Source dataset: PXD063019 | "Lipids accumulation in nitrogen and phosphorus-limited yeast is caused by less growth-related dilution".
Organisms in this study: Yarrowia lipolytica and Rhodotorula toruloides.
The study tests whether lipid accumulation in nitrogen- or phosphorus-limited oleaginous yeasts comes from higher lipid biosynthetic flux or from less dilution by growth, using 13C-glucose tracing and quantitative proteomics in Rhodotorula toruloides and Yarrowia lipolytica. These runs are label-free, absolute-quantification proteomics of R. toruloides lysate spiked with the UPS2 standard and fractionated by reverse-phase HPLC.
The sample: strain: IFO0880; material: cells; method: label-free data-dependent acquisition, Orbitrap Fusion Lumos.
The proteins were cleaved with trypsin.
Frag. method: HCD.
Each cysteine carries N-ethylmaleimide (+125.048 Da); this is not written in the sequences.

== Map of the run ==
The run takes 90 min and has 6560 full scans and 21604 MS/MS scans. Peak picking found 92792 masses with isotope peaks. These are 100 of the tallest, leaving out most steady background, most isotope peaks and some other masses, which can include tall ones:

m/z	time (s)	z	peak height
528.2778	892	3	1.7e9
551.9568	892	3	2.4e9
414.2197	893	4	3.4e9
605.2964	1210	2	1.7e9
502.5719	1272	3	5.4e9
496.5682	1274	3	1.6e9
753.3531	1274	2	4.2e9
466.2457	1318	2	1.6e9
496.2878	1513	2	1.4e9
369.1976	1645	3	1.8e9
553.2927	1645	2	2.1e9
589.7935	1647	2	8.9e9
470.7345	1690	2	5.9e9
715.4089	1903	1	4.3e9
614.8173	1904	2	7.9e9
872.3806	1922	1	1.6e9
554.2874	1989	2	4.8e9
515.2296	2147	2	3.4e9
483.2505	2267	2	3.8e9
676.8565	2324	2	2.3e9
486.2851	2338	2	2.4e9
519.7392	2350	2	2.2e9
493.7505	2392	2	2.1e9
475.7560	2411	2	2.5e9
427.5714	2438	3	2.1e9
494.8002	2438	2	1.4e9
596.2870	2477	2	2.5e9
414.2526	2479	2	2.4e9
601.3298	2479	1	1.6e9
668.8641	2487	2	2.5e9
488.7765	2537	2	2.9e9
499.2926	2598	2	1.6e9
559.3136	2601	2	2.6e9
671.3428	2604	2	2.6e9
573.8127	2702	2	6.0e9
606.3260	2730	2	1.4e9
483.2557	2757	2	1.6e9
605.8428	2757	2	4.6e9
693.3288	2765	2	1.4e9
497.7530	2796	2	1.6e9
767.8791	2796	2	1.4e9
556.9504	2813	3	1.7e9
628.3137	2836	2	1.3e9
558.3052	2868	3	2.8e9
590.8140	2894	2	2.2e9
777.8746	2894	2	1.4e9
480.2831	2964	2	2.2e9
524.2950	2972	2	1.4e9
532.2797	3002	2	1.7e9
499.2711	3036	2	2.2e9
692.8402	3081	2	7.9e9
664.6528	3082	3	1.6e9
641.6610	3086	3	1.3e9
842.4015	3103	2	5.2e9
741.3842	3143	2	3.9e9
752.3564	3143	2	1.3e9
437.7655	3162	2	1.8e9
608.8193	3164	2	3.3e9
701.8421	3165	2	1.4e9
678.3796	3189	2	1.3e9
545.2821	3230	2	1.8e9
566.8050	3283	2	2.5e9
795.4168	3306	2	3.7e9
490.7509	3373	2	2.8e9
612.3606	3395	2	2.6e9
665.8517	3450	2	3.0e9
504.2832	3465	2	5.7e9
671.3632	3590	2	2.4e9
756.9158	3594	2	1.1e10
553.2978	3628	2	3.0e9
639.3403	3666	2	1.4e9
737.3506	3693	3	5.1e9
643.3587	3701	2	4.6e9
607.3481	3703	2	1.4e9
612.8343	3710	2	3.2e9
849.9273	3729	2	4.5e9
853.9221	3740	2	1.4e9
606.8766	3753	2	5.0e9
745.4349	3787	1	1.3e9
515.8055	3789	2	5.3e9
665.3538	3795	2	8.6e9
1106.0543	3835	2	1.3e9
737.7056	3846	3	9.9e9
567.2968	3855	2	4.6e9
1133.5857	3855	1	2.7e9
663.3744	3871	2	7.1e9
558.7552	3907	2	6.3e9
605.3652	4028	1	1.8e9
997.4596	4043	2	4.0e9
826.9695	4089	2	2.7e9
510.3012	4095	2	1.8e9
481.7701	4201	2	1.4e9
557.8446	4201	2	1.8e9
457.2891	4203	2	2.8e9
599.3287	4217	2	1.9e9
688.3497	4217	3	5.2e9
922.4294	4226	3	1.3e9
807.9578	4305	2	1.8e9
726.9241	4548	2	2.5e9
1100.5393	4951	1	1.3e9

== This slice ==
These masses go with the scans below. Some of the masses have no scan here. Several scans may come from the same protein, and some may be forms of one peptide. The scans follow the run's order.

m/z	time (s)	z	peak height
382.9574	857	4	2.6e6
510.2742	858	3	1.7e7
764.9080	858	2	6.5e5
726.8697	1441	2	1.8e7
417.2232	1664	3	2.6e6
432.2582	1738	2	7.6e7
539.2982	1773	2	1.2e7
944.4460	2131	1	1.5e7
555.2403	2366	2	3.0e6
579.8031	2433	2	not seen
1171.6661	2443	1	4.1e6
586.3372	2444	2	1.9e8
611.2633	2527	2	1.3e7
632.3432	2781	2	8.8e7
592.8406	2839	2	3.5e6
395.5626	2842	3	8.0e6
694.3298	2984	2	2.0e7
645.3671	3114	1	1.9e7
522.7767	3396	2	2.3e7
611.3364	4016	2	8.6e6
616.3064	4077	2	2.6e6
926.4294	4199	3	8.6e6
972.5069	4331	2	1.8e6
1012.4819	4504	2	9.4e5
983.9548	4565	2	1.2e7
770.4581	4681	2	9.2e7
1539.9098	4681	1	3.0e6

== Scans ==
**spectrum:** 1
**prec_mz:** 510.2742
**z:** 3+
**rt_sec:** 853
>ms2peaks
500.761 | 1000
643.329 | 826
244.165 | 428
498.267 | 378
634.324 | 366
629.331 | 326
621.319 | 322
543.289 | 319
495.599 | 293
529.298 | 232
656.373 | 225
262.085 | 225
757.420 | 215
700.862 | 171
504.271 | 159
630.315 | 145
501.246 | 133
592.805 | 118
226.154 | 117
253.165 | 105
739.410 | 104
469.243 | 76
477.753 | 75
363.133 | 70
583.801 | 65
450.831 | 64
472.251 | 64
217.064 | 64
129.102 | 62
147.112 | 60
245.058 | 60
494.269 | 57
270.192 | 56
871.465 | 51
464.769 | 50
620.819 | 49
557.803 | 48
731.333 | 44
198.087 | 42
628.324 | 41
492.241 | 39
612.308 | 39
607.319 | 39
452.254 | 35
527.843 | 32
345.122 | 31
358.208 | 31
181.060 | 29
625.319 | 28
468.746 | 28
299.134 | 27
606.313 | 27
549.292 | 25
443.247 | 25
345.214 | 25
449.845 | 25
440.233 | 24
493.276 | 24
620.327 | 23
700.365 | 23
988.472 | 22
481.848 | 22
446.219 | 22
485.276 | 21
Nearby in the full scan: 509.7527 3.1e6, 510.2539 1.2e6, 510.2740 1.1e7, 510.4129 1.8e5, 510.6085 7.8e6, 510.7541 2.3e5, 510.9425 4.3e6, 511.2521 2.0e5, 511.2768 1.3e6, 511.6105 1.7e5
Fragment annotation:
y1-H2O: 129.10
y1: 147.11
y2-H2O: 226.15
y2: 244.17
b2-NH3: 253.17
b2: 270.19
y3: 345.21
b8(2+): 443.25
b9(2+): 500.76
p-H2O(3+): 504.27
y5: 529.30
b10(2+): 549.29
b11-H2O(2+): 583.80
b11(2+): 592.81
y12(2+): 630.32
b12-H2O(2+): 634.32
b12(2+): 643.33
Best candidate: LRPSTSSRDPSTPK (confidence 99%)
From: RHTO0S02e10418g1_1 (RHTO0S_02e10418g, A0A061ANZ6)
Likely interfering peptide: M[Oxidation]NTIANNPK (2+), giving b2 262.09, y3 358.21, b3 363.13, y4 472.25, y5 543.29, y6 656.37, y7 757.42, y8 871.47

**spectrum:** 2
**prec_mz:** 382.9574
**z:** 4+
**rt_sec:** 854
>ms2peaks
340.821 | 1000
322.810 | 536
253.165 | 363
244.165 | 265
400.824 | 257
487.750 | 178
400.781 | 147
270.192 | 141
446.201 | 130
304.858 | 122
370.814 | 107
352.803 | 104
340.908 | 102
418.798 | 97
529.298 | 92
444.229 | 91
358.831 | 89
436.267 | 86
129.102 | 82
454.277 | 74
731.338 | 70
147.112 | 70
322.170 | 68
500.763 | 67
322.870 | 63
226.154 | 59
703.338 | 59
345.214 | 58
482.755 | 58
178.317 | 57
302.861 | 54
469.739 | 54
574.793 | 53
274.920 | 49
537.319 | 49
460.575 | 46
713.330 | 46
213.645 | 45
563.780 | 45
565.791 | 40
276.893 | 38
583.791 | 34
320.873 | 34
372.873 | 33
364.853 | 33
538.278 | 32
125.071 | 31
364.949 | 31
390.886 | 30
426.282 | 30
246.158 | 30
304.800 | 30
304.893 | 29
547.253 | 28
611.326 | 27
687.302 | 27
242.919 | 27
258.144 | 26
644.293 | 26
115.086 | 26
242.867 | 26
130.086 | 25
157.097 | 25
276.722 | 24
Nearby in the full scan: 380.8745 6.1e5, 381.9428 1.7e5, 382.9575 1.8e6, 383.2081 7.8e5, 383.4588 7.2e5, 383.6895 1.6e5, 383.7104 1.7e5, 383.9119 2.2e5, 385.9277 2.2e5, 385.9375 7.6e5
The same neutral mass as scan 1, at another charge and at about the same time. Recurring here: scan 1's b2, b9(2+), y1, y2, y3 and y5.
Fragment annotation:
y1-H2O: 129.10
y1-NH3: 130.09
y1: 147.11
y2-H2O: 226.15
y2: 244.17
b2-NH3: 253.17
b2: 270.19
y3: 345.21
a4: 426.28
b4-H2O: 436.27
y8(2+): 444.23
internal SSRD: 446.20
b4: 454.28
y9(2+): 487.75
b9(2+): 500.76
y5: 529.30
b5-H2O: 537.32
y10(2+): 538.28
b11-H2O(2+): 583.79
Best candidate: LRPSTSSRDPSTPK (confidence 99%)
From: RHTO0S02e10418g1_1 (RHTO0S_02e10418g, A0A061ANZ6)

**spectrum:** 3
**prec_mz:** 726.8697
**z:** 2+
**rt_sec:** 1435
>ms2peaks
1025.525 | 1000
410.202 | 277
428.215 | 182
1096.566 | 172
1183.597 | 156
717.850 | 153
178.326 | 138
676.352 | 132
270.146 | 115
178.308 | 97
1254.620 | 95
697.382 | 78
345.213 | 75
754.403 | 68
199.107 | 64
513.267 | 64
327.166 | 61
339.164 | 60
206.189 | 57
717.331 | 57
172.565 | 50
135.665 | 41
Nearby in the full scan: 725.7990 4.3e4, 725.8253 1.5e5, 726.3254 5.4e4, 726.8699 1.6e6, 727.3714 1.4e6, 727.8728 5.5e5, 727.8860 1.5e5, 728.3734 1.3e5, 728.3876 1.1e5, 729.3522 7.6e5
Fragment annotation:
b2: 199.11
b3: 270.15
internal PASA: 327.17
b4-H2O: 339.16
y3: 345.21
b5-H2O: 410.20
b5: 428.22
y11(2+): 513.27
y15(2+): 676.35
y7: 697.38
y8: 754.40
y11: 1025.53
y12: 1096.57
y13: 1183.60
y14: 1254.62
Best candidate: TPASAPSSGPPGTPTK (confidence 99%)
From: Sterol 3-beta-glucosyltransferase (FGENESH: predicted gene_5.64, A0A0K3CCL0)

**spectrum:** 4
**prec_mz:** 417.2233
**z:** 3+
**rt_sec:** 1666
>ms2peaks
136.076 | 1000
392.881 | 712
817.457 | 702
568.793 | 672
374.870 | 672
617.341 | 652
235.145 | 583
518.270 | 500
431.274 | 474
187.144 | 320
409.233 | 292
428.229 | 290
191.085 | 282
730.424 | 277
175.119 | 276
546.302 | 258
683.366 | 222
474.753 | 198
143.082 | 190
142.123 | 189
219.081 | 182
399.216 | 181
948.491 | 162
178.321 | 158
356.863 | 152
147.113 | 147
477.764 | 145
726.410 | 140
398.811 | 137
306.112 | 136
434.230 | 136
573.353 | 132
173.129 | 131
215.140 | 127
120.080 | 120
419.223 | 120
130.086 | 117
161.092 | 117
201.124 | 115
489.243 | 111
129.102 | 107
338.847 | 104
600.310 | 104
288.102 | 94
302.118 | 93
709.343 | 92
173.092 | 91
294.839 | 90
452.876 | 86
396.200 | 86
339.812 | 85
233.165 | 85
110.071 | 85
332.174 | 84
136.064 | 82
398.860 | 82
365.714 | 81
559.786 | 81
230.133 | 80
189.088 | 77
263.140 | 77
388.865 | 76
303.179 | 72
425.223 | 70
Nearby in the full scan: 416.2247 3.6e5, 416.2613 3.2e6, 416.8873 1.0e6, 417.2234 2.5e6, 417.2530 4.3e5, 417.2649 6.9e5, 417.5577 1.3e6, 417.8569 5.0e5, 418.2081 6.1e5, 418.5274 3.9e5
Fragment annotation:
y1-H2O: 129.10
y1-NH3: 130.09
y1: 147.11
a2: 187.14
b2: 215.14
internal SMS-H2O: 288.10
internal SMS: 306.11
y6(2+): 365.71
y7(2+): 409.23
y3: 431.27
y8(2+): 474.75
y9(2+): 518.27
y4: 546.30
y10-H2O(2+): 559.79
y10(2+): 568.79
y5-NH3: 600.31
y5: 617.34
y6: 730.42
y7: 817.46
y8: 948.49
Best candidate: ITSMSIADQRK (confidence 99%)
From: RNA helicase (FGENESH: predicted gene_10.263, A0A0K3CM74)

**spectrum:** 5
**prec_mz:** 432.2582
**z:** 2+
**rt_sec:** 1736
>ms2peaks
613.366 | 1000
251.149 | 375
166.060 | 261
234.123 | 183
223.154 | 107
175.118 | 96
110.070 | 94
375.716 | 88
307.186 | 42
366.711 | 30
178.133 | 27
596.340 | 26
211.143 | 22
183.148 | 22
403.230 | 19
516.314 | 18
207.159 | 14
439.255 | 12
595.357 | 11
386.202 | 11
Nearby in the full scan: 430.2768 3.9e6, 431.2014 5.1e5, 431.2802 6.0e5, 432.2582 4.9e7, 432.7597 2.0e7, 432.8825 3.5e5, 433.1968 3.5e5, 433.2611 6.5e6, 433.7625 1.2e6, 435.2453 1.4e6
Fragment annotation:
immonium H: 110.07
y1: 175.12
internal PI-CO: 183.15
internal PI: 211.14
a2: 223.15
b2: 251.15
y5(2+): 307.19
y6-H2O(2+): 366.71
y6(2+): 375.72
y3-NH3: 386.20
y3: 403.23
internal PIID: 439.26
y4: 516.31
y5-H2O: 595.36
y5-NH3: 596.34
y5: 613.37
Best candidate: IHPIIDR (confidence 90%)
From: GroES (Chaperonin 10)-like protein (AAT19DRAFT_16517, A0A2T0A3L9)

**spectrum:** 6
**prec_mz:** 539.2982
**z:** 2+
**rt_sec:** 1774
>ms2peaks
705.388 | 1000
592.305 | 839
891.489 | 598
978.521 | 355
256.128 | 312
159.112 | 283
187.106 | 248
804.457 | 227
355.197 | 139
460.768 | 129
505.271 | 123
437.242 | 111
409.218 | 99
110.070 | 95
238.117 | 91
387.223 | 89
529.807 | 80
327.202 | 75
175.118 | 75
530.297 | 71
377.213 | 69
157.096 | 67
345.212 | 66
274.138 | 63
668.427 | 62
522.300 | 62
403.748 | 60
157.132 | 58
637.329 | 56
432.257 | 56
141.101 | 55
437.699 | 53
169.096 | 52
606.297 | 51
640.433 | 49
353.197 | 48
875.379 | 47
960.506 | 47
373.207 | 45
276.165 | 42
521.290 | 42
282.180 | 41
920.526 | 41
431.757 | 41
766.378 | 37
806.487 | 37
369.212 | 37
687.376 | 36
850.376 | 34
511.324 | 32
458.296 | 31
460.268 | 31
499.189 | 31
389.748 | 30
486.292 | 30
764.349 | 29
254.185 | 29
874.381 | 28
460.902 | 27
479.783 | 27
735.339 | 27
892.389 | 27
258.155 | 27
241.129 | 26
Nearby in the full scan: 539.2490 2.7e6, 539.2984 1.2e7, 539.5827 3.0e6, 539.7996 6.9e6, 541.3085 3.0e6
Fragment annotation:
a2: 159.11
b2-H2O: 169.10
y1: 175.12
b2: 187.11
b3-H2O: 256.13
y2-H2O: 258.16
b3: 274.14
y2: 276.17
a4: 345.21
y6(2+): 353.20
b4-H2O: 355.20
b4: 373.21
y3: 377.21
internal SSVL: 387.22
y8-H2O(2+): 437.24
a5: 458.30
b5: 486.29
y4: 505.27
p-H2O(2+): 530.30
y5: 592.31
y6-H2O: 687.38
y6: 705.39
y7: 804.46
y8: 891.49
y9-H2O: 960.51
y9: 978.52
Best candidate: VSSVLSQTTR (confidence 99%)
From: Sterol 3-beta-glucosyltransferase (FGENESH: predicted gene_5.64, A0A0K3CCL0)

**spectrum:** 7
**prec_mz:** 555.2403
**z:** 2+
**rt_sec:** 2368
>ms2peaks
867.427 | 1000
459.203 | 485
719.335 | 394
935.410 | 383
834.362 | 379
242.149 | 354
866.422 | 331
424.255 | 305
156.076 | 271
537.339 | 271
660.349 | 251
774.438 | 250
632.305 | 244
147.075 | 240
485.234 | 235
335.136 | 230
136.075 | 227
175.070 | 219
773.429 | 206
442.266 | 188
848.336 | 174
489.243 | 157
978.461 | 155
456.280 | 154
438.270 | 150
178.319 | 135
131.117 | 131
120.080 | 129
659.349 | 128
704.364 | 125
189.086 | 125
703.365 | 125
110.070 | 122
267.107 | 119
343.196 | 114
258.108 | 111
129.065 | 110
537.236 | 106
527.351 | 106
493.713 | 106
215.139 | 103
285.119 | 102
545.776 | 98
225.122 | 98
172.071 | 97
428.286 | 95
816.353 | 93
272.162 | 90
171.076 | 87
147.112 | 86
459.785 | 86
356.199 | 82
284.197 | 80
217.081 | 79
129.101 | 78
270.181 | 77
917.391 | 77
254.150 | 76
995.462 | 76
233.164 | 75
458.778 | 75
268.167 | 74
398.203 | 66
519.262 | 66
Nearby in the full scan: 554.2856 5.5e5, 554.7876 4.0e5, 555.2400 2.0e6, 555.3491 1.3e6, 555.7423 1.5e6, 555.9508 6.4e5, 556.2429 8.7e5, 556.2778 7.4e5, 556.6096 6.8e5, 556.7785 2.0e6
Fragment annotation:
immonium H: 110.07
immonium F: 120.08
a2: 147.08
y1: 156.08
b2: 175.07
b3-H2O: 258.11
y2-H2O: 267.11
y2: 285.12
y3: 398.20
y8-H2O(2+): 459.20
y4: 485.23
y5: 632.31
y6: 719.34
y7-H2O: 816.35
y7: 834.36
y8-H2O: 917.39
y8: 935.41
Best candidate: SSTDSFSLEH (confidence 99%)
From: Protein kinase-like domain-containing protein (AAT19DRAFT_15982, A0A2T0A5D2)

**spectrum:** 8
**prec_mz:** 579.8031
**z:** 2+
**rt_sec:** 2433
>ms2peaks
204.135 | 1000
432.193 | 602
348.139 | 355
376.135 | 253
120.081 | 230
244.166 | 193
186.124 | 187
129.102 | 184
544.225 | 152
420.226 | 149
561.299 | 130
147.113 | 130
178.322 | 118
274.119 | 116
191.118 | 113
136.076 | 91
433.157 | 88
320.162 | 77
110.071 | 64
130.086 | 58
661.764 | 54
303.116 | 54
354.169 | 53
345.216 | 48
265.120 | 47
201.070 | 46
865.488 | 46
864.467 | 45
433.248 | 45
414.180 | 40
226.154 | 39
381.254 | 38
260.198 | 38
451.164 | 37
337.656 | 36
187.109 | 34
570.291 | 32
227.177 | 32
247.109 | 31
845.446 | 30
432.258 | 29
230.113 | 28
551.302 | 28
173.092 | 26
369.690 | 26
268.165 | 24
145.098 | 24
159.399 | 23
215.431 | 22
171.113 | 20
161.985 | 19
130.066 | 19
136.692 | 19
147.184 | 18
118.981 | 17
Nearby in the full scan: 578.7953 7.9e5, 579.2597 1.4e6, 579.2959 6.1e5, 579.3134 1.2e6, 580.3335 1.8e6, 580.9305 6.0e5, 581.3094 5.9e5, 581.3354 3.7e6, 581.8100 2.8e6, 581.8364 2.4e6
Fragment annotation: no ion series assigned
Best candidate: unknown

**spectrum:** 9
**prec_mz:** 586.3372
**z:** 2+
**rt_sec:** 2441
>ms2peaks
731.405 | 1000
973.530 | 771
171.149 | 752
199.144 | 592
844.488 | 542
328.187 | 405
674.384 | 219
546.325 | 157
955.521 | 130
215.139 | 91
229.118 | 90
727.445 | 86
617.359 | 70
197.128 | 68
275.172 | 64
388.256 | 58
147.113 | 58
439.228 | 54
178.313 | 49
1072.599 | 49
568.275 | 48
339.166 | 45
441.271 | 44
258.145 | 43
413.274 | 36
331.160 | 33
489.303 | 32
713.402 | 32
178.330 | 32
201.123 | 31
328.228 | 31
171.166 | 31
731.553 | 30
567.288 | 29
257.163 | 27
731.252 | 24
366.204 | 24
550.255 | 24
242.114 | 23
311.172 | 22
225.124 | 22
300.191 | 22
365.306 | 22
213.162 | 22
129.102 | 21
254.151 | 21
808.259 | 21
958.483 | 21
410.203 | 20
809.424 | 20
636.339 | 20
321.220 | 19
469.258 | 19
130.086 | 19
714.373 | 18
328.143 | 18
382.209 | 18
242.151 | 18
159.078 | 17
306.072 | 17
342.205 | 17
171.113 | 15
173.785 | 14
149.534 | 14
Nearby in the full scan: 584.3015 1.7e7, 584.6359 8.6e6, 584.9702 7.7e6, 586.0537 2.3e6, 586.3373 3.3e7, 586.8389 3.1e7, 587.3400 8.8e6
Fragment annotation:
y1-H2O: 129.10
y1-NH3: 130.09
y1: 147.11
internal IG: 171.11
a2: 171.15
internal TL-H2O: 197.13
b2: 199.14
internal VE-CO: 201.12
internal TL: 215.14
internal VE: 229.12
internal LQ: 242.15
y2-NH3: 258.15
y2: 275.17
a3: 300.19
b3: 328.19
internal VEI: 342.21
y8(2+): 366.20
y3: 388.26
a4: 413.27
b4: 441.27
y4: 489.30
y5: 546.33
y6: 617.36
y7: 674.38
y8-NH3: 714.37
y8: 731.41
y9: 844.49
y10-H2O: 955.52
y10: 973.53
y11: 1072.60
Best candidate: VVEIGGAGTLQK (confidence 99%)
From: GroES (Chaperonin 10)-like protein (AAT19DRAFT_16517, A0A2T0A3L9)

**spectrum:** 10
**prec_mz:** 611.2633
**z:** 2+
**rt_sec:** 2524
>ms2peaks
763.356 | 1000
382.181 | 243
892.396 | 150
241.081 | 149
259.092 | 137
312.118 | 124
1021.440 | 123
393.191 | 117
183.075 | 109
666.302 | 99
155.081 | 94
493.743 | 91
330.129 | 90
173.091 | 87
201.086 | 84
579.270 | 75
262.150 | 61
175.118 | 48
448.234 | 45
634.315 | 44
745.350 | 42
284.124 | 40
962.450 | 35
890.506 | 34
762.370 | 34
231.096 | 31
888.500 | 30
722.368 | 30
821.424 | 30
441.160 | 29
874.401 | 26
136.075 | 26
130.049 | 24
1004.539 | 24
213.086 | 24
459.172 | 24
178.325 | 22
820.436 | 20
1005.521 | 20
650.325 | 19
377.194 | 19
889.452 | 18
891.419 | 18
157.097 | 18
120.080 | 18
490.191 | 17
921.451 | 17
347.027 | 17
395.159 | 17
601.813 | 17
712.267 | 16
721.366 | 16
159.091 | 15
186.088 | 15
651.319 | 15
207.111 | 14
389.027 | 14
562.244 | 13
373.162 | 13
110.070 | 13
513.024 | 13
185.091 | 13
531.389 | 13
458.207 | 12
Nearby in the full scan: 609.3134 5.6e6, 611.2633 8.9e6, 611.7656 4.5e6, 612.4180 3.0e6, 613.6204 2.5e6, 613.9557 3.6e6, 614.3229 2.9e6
Fragment annotation:
internal PS-CO: 157.10
immonium W: 159.09
a2: 173.09
y1: 175.12
b2-H2O: 183.08
internal PS: 185.09
b2: 201.09
internal EE-CO: 231.10
internal EE-H2O: 241.08
internal EE: 259.09
y2: 262.15
b3-H2O: 312.12
b3: 330.13
y6(2+): 382.18
y3: 393.19
b4-H2O: 441.16
b4: 459.17
y4-NH3: 562.24
y4: 579.27
y5: 666.30
y6-H2O: 745.35
y6: 763.36
y7: 892.40
y8: 1021.44
Best candidate: EAEEPSWMSR (confidence 99%)
From: Peroxidase (FGENESH: predicted gene_14.50, A0A0K3CLV3)

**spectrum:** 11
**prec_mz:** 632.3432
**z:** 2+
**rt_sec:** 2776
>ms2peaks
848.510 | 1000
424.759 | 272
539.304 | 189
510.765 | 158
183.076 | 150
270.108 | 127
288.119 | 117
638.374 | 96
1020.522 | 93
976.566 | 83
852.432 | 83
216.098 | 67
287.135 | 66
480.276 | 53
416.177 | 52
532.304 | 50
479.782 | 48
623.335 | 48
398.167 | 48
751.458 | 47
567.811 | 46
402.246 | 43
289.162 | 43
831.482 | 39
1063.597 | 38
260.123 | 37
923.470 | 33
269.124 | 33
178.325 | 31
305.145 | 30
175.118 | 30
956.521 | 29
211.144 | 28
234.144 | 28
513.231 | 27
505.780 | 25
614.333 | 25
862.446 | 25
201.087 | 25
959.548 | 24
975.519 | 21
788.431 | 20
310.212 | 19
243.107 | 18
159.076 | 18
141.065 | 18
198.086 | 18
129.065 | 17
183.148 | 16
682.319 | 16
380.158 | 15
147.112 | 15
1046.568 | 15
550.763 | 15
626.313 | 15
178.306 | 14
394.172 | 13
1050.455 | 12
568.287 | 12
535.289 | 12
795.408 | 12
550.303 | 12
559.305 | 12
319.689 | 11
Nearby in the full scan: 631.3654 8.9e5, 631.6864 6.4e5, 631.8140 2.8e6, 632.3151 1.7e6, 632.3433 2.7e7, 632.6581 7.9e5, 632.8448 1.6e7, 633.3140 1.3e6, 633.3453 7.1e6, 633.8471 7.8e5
Fragment annotation:
internal AS-H2O: 141.07
internal AS: 159.08
y1: 175.12
b2-H2O: 183.08
internal PL-CO: 183.15
internal SQ-H2O: 198.09
b2: 201.09
internal PL: 211.14
internal SQ: 216.10
a3: 260.12
internal ASQ-H2O: 269.12
b3-H2O: 270.11
internal ASQ: 287.14
b3: 288.12
y2: 289.16
internal PLV: 310.21
y5(2+): 319.69
b4-H2O: 398.17
y3: 402.25
b4: 416.18
y7(2+): 424.76
y8-NH3(2+): 480.28
b5: 513.23
y9(2+): 532.30
y4: 539.30
y10-NH3(2+): 559.31
p-H2O(2+): 623.34
b6: 626.31
y5: 638.37
y6: 751.46
y7-NH3: 831.48
y7: 848.51
b8: 862.45
y8-NH3: 959.55
b9: 975.52
y8: 976.57
y9-NH3: 1046.57
y9: 1063.60
Best candidate: [Acetyl]-SASQPLVHLNR (confidence 99%)
From: RHTO0S02e10418g1_1 (RHTO0S_02e10418g, A0A061ANZ6)

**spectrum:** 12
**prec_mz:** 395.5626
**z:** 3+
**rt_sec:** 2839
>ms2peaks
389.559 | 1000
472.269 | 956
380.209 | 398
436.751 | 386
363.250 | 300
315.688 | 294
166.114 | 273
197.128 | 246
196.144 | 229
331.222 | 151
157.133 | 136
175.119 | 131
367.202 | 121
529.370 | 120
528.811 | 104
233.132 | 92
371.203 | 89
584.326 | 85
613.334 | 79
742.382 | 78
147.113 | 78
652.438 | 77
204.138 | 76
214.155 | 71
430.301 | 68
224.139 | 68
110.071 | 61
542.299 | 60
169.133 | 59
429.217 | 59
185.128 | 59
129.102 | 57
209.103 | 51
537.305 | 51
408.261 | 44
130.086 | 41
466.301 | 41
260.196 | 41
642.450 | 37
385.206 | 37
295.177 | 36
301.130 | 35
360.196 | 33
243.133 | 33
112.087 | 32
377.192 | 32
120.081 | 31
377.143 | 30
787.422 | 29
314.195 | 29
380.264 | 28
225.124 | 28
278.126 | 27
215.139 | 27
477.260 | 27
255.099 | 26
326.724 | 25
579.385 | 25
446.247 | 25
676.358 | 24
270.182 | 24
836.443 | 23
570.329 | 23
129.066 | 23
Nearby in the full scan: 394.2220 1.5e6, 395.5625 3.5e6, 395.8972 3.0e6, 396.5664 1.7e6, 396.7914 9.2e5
Fragment annotation:
immonium R-NH3: 112.09
internal LA-CO: 157.13
y2(2+): 166.11
y1: 175.12
internal LA: 185.13
a2: 214.16
internal LE-CO: 215.14
b2-H2O: 224.14
b2-NH3: 225.12
internal LE: 243.13
b3-H2O: 295.18
y2-NH3: 314.20
y5(2+): 315.69
y2: 331.22
y6-H2O(2+): 371.20
y6(2+): 380.21
internal ALEA: 385.21
p-H2O(3+): 389.56
b4-H2O: 408.26
y3-NH3: 429.22
y7(2+): 436.75
y3: 446.25
y8(2+): 472.27
y9(2+): 528.81
b5-H2O: 537.31
y4-NH3: 542.30
y6-NH3: 742.38
b8-H2O: 836.44
Best candidate: QLALEALDRR (confidence 99%)
From: BY PROTMAP: gi|472584583|gb|EMS22169.1| integral membrane DUF1751 family protein [Rhodosporidium toruloides NP11] gi|647399311|emb|CDR43895.1| RHTO0S08e07624g1_1 [Rhodosporidium toruloides] (FGENESH: predicted gene_5.569, A0A0K3CE05)

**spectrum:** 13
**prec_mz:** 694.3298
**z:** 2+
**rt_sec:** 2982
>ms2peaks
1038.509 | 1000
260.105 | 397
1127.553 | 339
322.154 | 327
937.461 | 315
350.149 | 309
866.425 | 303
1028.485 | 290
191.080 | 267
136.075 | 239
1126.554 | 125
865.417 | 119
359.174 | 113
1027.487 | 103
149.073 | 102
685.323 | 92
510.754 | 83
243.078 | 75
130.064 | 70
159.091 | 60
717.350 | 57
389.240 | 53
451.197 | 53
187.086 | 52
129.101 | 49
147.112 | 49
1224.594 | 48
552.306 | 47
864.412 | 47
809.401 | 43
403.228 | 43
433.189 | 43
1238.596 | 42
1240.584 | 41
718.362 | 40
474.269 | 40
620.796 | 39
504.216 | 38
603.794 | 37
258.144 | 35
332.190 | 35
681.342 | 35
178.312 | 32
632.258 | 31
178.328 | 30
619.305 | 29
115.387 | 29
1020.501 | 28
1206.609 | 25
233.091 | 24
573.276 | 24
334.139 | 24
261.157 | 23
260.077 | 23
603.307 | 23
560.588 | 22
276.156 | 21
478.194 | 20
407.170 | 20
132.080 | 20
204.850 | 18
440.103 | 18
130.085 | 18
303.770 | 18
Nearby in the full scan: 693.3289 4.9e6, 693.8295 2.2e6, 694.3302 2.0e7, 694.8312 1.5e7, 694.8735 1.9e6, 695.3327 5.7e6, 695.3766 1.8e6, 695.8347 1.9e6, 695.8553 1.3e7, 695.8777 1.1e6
Fragment annotation:
y1-H2O: 129.10
y1-NH3: 130.09
immonium Y: 136.08
y1: 147.11
immonium W: 159.09
y2-H2O: 258.14
y2: 276.16
a2: 322.15
b2: 350.15
y3: 389.24
b3-H2O: 433.19
b3: 451.20
internal GQEY: 478.19
b4-H2O: 504.22
y9-H2O(2+): 510.75
y4: 552.31
y10-H2O(2+): 603.79
y5: 681.34
p-H2O(2+): 685.32
y6: 809.40
y7: 866.43
y8: 937.46
y9-H2O: 1020.50
y9: 1038.51
y10: 1224.59
Best candidate: YWTAGQEYLEK (confidence 99%)
From: Zn(2)-C6 transcription factor (Rt10032_c23g6659, A0A511KQJ7)
Likely interfering peptide: MQVYFNEAAANK (2+), giving b2 260.11, y2 261.16, y3 332.19, b3 359.17, y4 403.23, y5 474.27, y6 603.31, y7 717.35, y9 1027.49, y10 1126.55

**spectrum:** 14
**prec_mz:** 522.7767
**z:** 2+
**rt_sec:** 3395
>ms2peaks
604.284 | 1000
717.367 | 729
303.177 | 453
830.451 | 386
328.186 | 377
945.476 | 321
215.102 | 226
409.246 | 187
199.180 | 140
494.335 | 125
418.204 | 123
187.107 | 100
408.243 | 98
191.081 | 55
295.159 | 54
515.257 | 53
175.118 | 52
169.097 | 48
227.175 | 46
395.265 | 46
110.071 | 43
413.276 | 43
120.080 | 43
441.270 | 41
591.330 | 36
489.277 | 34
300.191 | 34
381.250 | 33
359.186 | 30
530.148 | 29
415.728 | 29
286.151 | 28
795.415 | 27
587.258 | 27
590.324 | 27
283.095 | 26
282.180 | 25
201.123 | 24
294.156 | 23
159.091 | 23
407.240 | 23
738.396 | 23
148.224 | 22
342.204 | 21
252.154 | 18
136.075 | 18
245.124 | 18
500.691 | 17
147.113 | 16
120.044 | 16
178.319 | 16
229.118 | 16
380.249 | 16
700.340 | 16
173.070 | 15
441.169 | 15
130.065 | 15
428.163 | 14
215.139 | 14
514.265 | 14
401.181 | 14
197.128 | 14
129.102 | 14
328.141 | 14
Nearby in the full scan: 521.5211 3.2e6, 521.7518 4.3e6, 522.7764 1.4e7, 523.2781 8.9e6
Fragment annotation:
immonium W: 159.09
y1: 175.12
a2: 187.11
internal II-CO: 199.18
internal DI-CO: 201.12
b2: 215.10
internal II: 227.18
internal DI: 229.12
y2-NH3: 286.15
a3: 300.19
y2: 303.18
b3: 328.19
internal DII: 342.20
y5(2+): 359.19
y3-NH3: 401.18
a4: 413.28
y6(2+): 415.73
y3: 418.20
b4: 441.27
p-NH3(2+): 514.27
y4-NH3: 587.26
y4: 604.28
y5-NH3: 700.34
y5: 717.37
y6: 830.45
y7: 945.48
Best candidate: VDIIWDQR (confidence 99%)
From: Uncharacterized protein (FGENESH: predicted gene_2.99, A0A0K3C5S7)

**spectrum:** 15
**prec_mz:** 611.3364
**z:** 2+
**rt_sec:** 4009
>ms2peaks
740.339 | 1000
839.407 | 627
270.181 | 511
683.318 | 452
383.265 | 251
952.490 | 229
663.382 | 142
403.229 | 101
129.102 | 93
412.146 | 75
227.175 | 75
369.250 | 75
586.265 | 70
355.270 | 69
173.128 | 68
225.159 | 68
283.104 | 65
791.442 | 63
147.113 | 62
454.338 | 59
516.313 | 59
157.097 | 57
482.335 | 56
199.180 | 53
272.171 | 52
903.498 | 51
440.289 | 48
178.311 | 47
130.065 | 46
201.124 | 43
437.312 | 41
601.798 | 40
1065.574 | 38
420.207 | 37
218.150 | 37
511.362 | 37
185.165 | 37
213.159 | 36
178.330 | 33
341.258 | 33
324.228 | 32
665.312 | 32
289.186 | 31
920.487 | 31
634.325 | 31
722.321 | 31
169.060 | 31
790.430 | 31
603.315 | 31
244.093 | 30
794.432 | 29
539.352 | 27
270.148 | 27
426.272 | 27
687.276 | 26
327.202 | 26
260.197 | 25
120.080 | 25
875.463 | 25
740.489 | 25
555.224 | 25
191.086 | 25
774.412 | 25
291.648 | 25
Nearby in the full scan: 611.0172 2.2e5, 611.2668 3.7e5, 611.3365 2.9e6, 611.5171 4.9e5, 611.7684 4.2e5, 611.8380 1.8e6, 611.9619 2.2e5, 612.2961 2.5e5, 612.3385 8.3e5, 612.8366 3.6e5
Fragment annotation:
a2: 129.10
y1: 147.11
b2: 157.10
internal VL-CO: 185.17
internal LL-CO: 199.18
internal VL: 213.16
internal LL: 227.18
b3: 270.18
a4: 355.27
b4: 383.27
y8(2+): 420.21
a5: 454.34
b5: 482.34
a6: 511.36
b6: 539.35
y5: 586.27
y6: 683.32
y7: 740.34
y8: 839.41
y9: 952.49
y10: 1065.57
Best candidate: GVLLVGPPGCGK (confidence 99%)
From: RHTO0S02e10418g1_1 (RHTO0S_02e10418g, A0A061ANZ6)

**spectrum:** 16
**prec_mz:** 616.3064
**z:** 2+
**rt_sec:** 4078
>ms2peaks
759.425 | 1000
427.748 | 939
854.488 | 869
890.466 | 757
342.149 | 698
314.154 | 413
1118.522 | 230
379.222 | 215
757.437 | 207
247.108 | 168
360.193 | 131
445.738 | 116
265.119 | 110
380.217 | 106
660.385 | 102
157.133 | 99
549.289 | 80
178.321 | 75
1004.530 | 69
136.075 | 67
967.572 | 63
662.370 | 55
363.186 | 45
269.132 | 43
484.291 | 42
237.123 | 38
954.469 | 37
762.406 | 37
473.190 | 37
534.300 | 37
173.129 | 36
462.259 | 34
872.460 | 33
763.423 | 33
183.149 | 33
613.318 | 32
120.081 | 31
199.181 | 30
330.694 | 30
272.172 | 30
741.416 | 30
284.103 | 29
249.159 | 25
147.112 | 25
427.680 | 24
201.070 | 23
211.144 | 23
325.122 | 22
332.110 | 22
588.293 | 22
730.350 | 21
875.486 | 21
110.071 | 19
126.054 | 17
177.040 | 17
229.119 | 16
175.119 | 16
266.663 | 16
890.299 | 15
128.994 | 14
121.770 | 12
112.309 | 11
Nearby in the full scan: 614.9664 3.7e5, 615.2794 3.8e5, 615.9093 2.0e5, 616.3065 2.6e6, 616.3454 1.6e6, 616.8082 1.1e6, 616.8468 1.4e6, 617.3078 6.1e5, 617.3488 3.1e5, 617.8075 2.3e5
Fragment annotation:
y1: 147.11
internal PL-CO: 183.15
internal PL: 211.14
a2: 314.15
b2: 342.15
y3: 363.19
y7(2+): 380.22
y8(2+): 445.74
y4: 462.26
b3: 473.19
y5: 549.29
internal PLSVTD: 613.32
y6: 662.37
y7-H2O: 741.42
y7: 759.43
y8-H2O: 872.46
y8: 890.47
y9: 1118.52
Best candidate: LCMPLSVTDK (confidence 99%)
From: Geranylgeranyl transferase type-2 subunit beta (FGENESH: predicted gene_5.270, A0A0K3CAV0)

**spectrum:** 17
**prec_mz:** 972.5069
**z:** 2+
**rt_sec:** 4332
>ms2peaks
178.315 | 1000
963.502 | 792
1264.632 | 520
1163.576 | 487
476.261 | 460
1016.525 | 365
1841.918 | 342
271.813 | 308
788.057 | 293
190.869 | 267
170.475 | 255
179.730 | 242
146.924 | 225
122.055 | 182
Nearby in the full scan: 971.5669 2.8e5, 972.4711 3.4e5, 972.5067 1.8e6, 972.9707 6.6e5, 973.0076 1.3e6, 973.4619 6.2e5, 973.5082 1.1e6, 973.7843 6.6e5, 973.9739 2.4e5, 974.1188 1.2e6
Fragment annotation:
y4: 476.26
p-H2O(2+): 963.50
y10: 1016.53
y11: 1163.58
y12: 1264.63
Best candidate: QLGGGPVATFGGQGIQPFGR (confidence 60%)
From: Chromatin remodelling complex Rsc7/Swp82 subunit-domain containing protein (AAT19DRAFT_9381, A0A2T0A217), if the peptide is right

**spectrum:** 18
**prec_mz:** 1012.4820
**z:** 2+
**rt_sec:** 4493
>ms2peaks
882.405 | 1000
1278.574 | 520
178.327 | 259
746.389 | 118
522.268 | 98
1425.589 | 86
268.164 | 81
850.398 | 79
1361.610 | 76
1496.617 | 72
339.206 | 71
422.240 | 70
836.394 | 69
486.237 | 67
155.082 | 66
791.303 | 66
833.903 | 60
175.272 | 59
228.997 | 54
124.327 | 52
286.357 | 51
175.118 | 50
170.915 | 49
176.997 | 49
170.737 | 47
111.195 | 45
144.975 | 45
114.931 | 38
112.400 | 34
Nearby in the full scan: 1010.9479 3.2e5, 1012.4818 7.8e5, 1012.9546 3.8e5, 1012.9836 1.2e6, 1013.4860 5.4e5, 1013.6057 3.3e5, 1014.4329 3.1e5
Fragment annotation:
internal PG: 155.08
y1: 175.12
internal PGL: 268.16
internal PGLAM[Oxidation]: 486.24
y4: 522.27
b7: 746.39
y6: 836.39
y15(2+): 882.41
y10: 1278.57
y11-CH4SO: 1361.61
y11: 1425.59
Best candidate: LFPGLAM[Oxidation]PDTEWQPSYR (confidence 90%)
From: RNA helicase (FGENESH: predicted gene_10.263, A0A0K3CM74)

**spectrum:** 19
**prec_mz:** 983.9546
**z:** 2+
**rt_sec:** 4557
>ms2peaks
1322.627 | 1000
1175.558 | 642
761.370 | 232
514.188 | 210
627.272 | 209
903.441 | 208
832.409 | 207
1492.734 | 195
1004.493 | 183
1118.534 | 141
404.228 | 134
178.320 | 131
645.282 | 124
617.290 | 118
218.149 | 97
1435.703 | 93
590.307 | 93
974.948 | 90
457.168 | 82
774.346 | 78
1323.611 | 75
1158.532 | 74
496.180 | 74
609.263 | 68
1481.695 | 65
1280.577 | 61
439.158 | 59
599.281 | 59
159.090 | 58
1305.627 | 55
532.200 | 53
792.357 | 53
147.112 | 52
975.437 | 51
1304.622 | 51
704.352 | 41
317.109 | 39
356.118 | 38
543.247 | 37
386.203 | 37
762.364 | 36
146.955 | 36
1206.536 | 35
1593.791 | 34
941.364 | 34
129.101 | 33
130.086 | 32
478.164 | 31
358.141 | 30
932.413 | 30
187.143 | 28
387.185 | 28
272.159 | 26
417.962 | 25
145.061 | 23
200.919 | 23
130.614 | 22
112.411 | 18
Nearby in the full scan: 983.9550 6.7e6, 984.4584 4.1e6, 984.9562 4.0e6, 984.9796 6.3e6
Fragment annotation:
y1-H2O: 129.10
y1-NH3: 130.09
b2: 145.06
y1: 147.11
immonium W: 159.09
y2: 218.15
internal TGI: 272.16
b4: 317.11
b5-H2O: 356.12
y3: 404.23
b6-H2O: 457.17
b7-H2O: 514.19
b7: 532.20
y4: 590.31
a8: 617.29
b8-H2O: 627.27
b8: 645.28
y5: 704.35
y6: 761.37
b9-H2O: 774.35
b9: 792.36
y7: 832.41
y8: 903.44
p-H2O(2+): 974.95
p-NH3(2+): 975.44
y9: 1004.49
y10: 1118.53
y11-NH3: 1158.53
y11: 1175.56
b14: 1206.54
y12-H2O: 1304.62
y12-H2O+i: 1305.63
y12: 1322.63
y13: 1435.70
y14: 1492.73
y15: 1593.79
Best candidate: SGDGGTGIFGNTAAGNWWAK (confidence 99%)
From: BY PROTMAP: gi|342320391|gb|EGU12331.1| Utr2p [Rhodotorula glutinis ATCC 204091] (FGENESH: predicted gene_7.492, A0A0K3CM20)

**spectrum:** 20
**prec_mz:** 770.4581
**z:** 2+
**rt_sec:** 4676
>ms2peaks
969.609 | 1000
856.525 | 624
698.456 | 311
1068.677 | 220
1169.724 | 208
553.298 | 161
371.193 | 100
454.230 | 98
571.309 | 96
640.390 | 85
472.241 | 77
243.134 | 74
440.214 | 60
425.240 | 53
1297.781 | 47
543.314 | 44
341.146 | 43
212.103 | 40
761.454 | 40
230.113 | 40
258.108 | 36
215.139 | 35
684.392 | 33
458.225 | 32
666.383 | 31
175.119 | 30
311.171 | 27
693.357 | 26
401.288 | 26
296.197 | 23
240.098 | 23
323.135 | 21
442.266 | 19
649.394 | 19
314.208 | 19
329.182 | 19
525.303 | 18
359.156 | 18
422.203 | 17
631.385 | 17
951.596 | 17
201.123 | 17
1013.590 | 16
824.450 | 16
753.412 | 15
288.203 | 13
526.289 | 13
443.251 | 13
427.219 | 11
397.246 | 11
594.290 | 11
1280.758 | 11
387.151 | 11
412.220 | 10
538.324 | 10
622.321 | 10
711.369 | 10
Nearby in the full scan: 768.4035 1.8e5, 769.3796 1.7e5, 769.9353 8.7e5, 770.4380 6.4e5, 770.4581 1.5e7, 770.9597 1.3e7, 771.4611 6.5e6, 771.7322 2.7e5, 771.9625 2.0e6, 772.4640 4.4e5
Fragment annotation:
y1: 175.12
internal TV: 201.12
internal QT-H2O: 212.10
a2: 215.14
internal QT: 230.11
internal EQ-H2O: 240.10
b2: 243.13
internal EQ: 258.11
y2: 288.20
internal TVL-H2O: 296.20
internal QTV-H2O: 311.17
internal TVL: 314.21
internal QTV: 329.18
internal EQT-H2O: 341.15
internal EQT: 359.16
b3: 371.19
y3: 401.29
internal QTVL: 442.27
b4-H2O: 454.23
internal EQTV: 458.23
b4: 472.24
a5: 543.31
b5-H2O: 553.30
b5: 571.31
y12-H2O(2+): 640.39
y12(2+): 649.39
b6-H2O: 666.38
b6: 684.39
y6: 698.46
b7-H2O: 753.41
p-H2O(2+): 761.45
b8-H2O: 824.45
y8: 856.53
y9-H2O: 951.60
y9: 969.61
y10: 1068.68
y11: 1169.72
y12-NH3: 1280.76
y12: 1297.78
Best candidate: IEQTVLSAPTVLLR (confidence 99%)
From: Protein kinase-like domain-containing protein (AAT19DRAFT_15982, A0A2T0A5D2)

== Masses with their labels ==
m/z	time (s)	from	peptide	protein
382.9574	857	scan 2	LRPSTSSRDPSTPK	RHTO0S02e10418g1_1 (A0A061ANZ6)
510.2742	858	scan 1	LRPSTSSRDPSTPK	RHTO0S02e10418g1_1 (A0A061ANZ6)
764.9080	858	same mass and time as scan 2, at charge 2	LRPSTSSRDPSTPK	RHTO0S02e10418g1_1 (A0A061ANZ6)
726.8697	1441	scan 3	TPASAPSSGPPGTPTK	Sterol 3-beta-glucosyltransferase (A0A0K3CCL0)
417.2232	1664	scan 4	ITSMSIADQRK	RNA helicase (A0A0K3CM74)
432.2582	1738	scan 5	IHPIIDR	GroES (Chaperonin 10)-like protein (A0A2T0A3L9)
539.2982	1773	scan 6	VSSVLSQTTR	Sterol 3-beta-glucosyltransferase (A0A0K3CCL0)
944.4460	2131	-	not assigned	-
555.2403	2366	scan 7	SSTDSFSLEH	Protein kinase-like domain-containing protein (A0A2T0A5D2)
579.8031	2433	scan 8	not assigned	-
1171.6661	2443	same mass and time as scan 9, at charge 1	VVEIGGAGTLQK	GroES (Chaperonin 10)-like protein (A0A2T0A3L9)
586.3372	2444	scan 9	VVEIGGAGTLQK	GroES (Chaperonin 10)-like protein (A0A2T0A3L9)
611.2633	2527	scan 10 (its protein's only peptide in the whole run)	EAEEPSWMSR	Peroxidase (A0A0K3CLV3) (rests on one peptide)
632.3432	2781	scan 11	[Acetyl]-SASQPLVHLNR	RHTO0S02e10418g1_1 (A0A061ANZ6)
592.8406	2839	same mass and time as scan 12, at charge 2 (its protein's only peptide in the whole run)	QLALEALDRR	BY PROTMAP: gi|472584583|gb|EMS22169.1| integral membrane DUF1751 family protein [Rhodosporidium toruloides NP11] gi|647399311|emb|CDR43895.1| RHTO0S08e07624g1_1 [Rhodosporidium toruloides] (A0A0K3CE05) (rests on one peptide)
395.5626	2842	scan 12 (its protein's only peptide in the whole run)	QLALEALDRR	BY PROTMAP: gi|472584583|gb|EMS22169.1| integral membrane DUF1751 family protein [Rhodosporidium toruloides NP11] gi|647399311|emb|CDR43895.1| RHTO0S08e07624g1_1 [Rhodosporidium toruloides] (A0A0K3CE05) (rests on one peptide)
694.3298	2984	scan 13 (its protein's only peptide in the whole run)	YWTAGQEYLEK	Zn(2)-C6 transcription factor (A0A511KQJ7) (rests on one peptide)
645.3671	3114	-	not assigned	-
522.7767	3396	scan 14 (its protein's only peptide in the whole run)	VDIIWDQR	Uncharacterized protein (A0A0K3C5S7) (rests on one peptide)
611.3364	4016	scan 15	GVLLVGPPGCGK	RHTO0S02e10418g1_1 (A0A061ANZ6)
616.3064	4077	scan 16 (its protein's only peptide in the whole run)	LCMPLSVTDK	Geranylgeranyl transferase type-2 subunit beta (A0A0K3CAV0) (rests on one peptide)
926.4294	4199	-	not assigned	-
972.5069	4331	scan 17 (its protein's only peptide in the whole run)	QLGGGPVATFGGQGIQPFGR (uncertain)	Chromatin remodelling complex Rsc7/Swp82 subunit-domain containing protein (A0A2T0A217), if the peptide is right (rests on one peptide)
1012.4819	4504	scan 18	LFPGLAM[Oxidation]PDTEWQPSYR	RNA helicase (A0A0K3CM74)
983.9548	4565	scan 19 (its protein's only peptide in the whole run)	SGDGGTGIFGNTAAGNWWAK	BY PROTMAP: gi|342320391|gb|EGU12331.1| Utr2p [Rhodotorula glutinis ATCC 204091] (A0A0K3CM20) (rests on one peptide)
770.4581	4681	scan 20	IEQTVLSAPTVLLR	Protein kinase-like domain-containing protein (A0A2T0A5D2)
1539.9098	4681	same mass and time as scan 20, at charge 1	IEQTVLSAPTVLLR	Protein kinase-like domain-containing protein (A0A2T0A5D2)

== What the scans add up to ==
- Scans 1, 2, 11 and 15: 3 peptides of RHTO0S02e10418g1_1 (RHTO0S_02e10418g, A0A061ANZ6). These scans cover residues 2-12, 82-95 and 152-163 of its 793 residues.
- Scans 3 and 6: 2 peptides of Sterol 3-beta-glucosyltransferase (FGENESH: predicted gene_5.64, A0A0K3CCL0). These scans cover residues 856-865 and 876-891 of its 1866 residues.
- Scans 4 and 18: 2 peptides of RNA helicase (FGENESH: predicted gene_10.263, A0A0K3CM74). These scans cover residues 113-129 and 557-567 of its 1272 residues.
- Scans 5 and 9: 2 peptides of GroES (Chaperonin 10)-like protein (AAT19DRAFT_16517, A0A2T0A3L9). These scans cover residues 257-268 and 330-336 of its 363 residues.
- Scans 7 and 20: 2 peptides of Protein kinase-like domain-containing protein (AAT19DRAFT_15982, A0A2T0A5D2). These scans cover residues 40-49 and 287-300 of its 862 residues.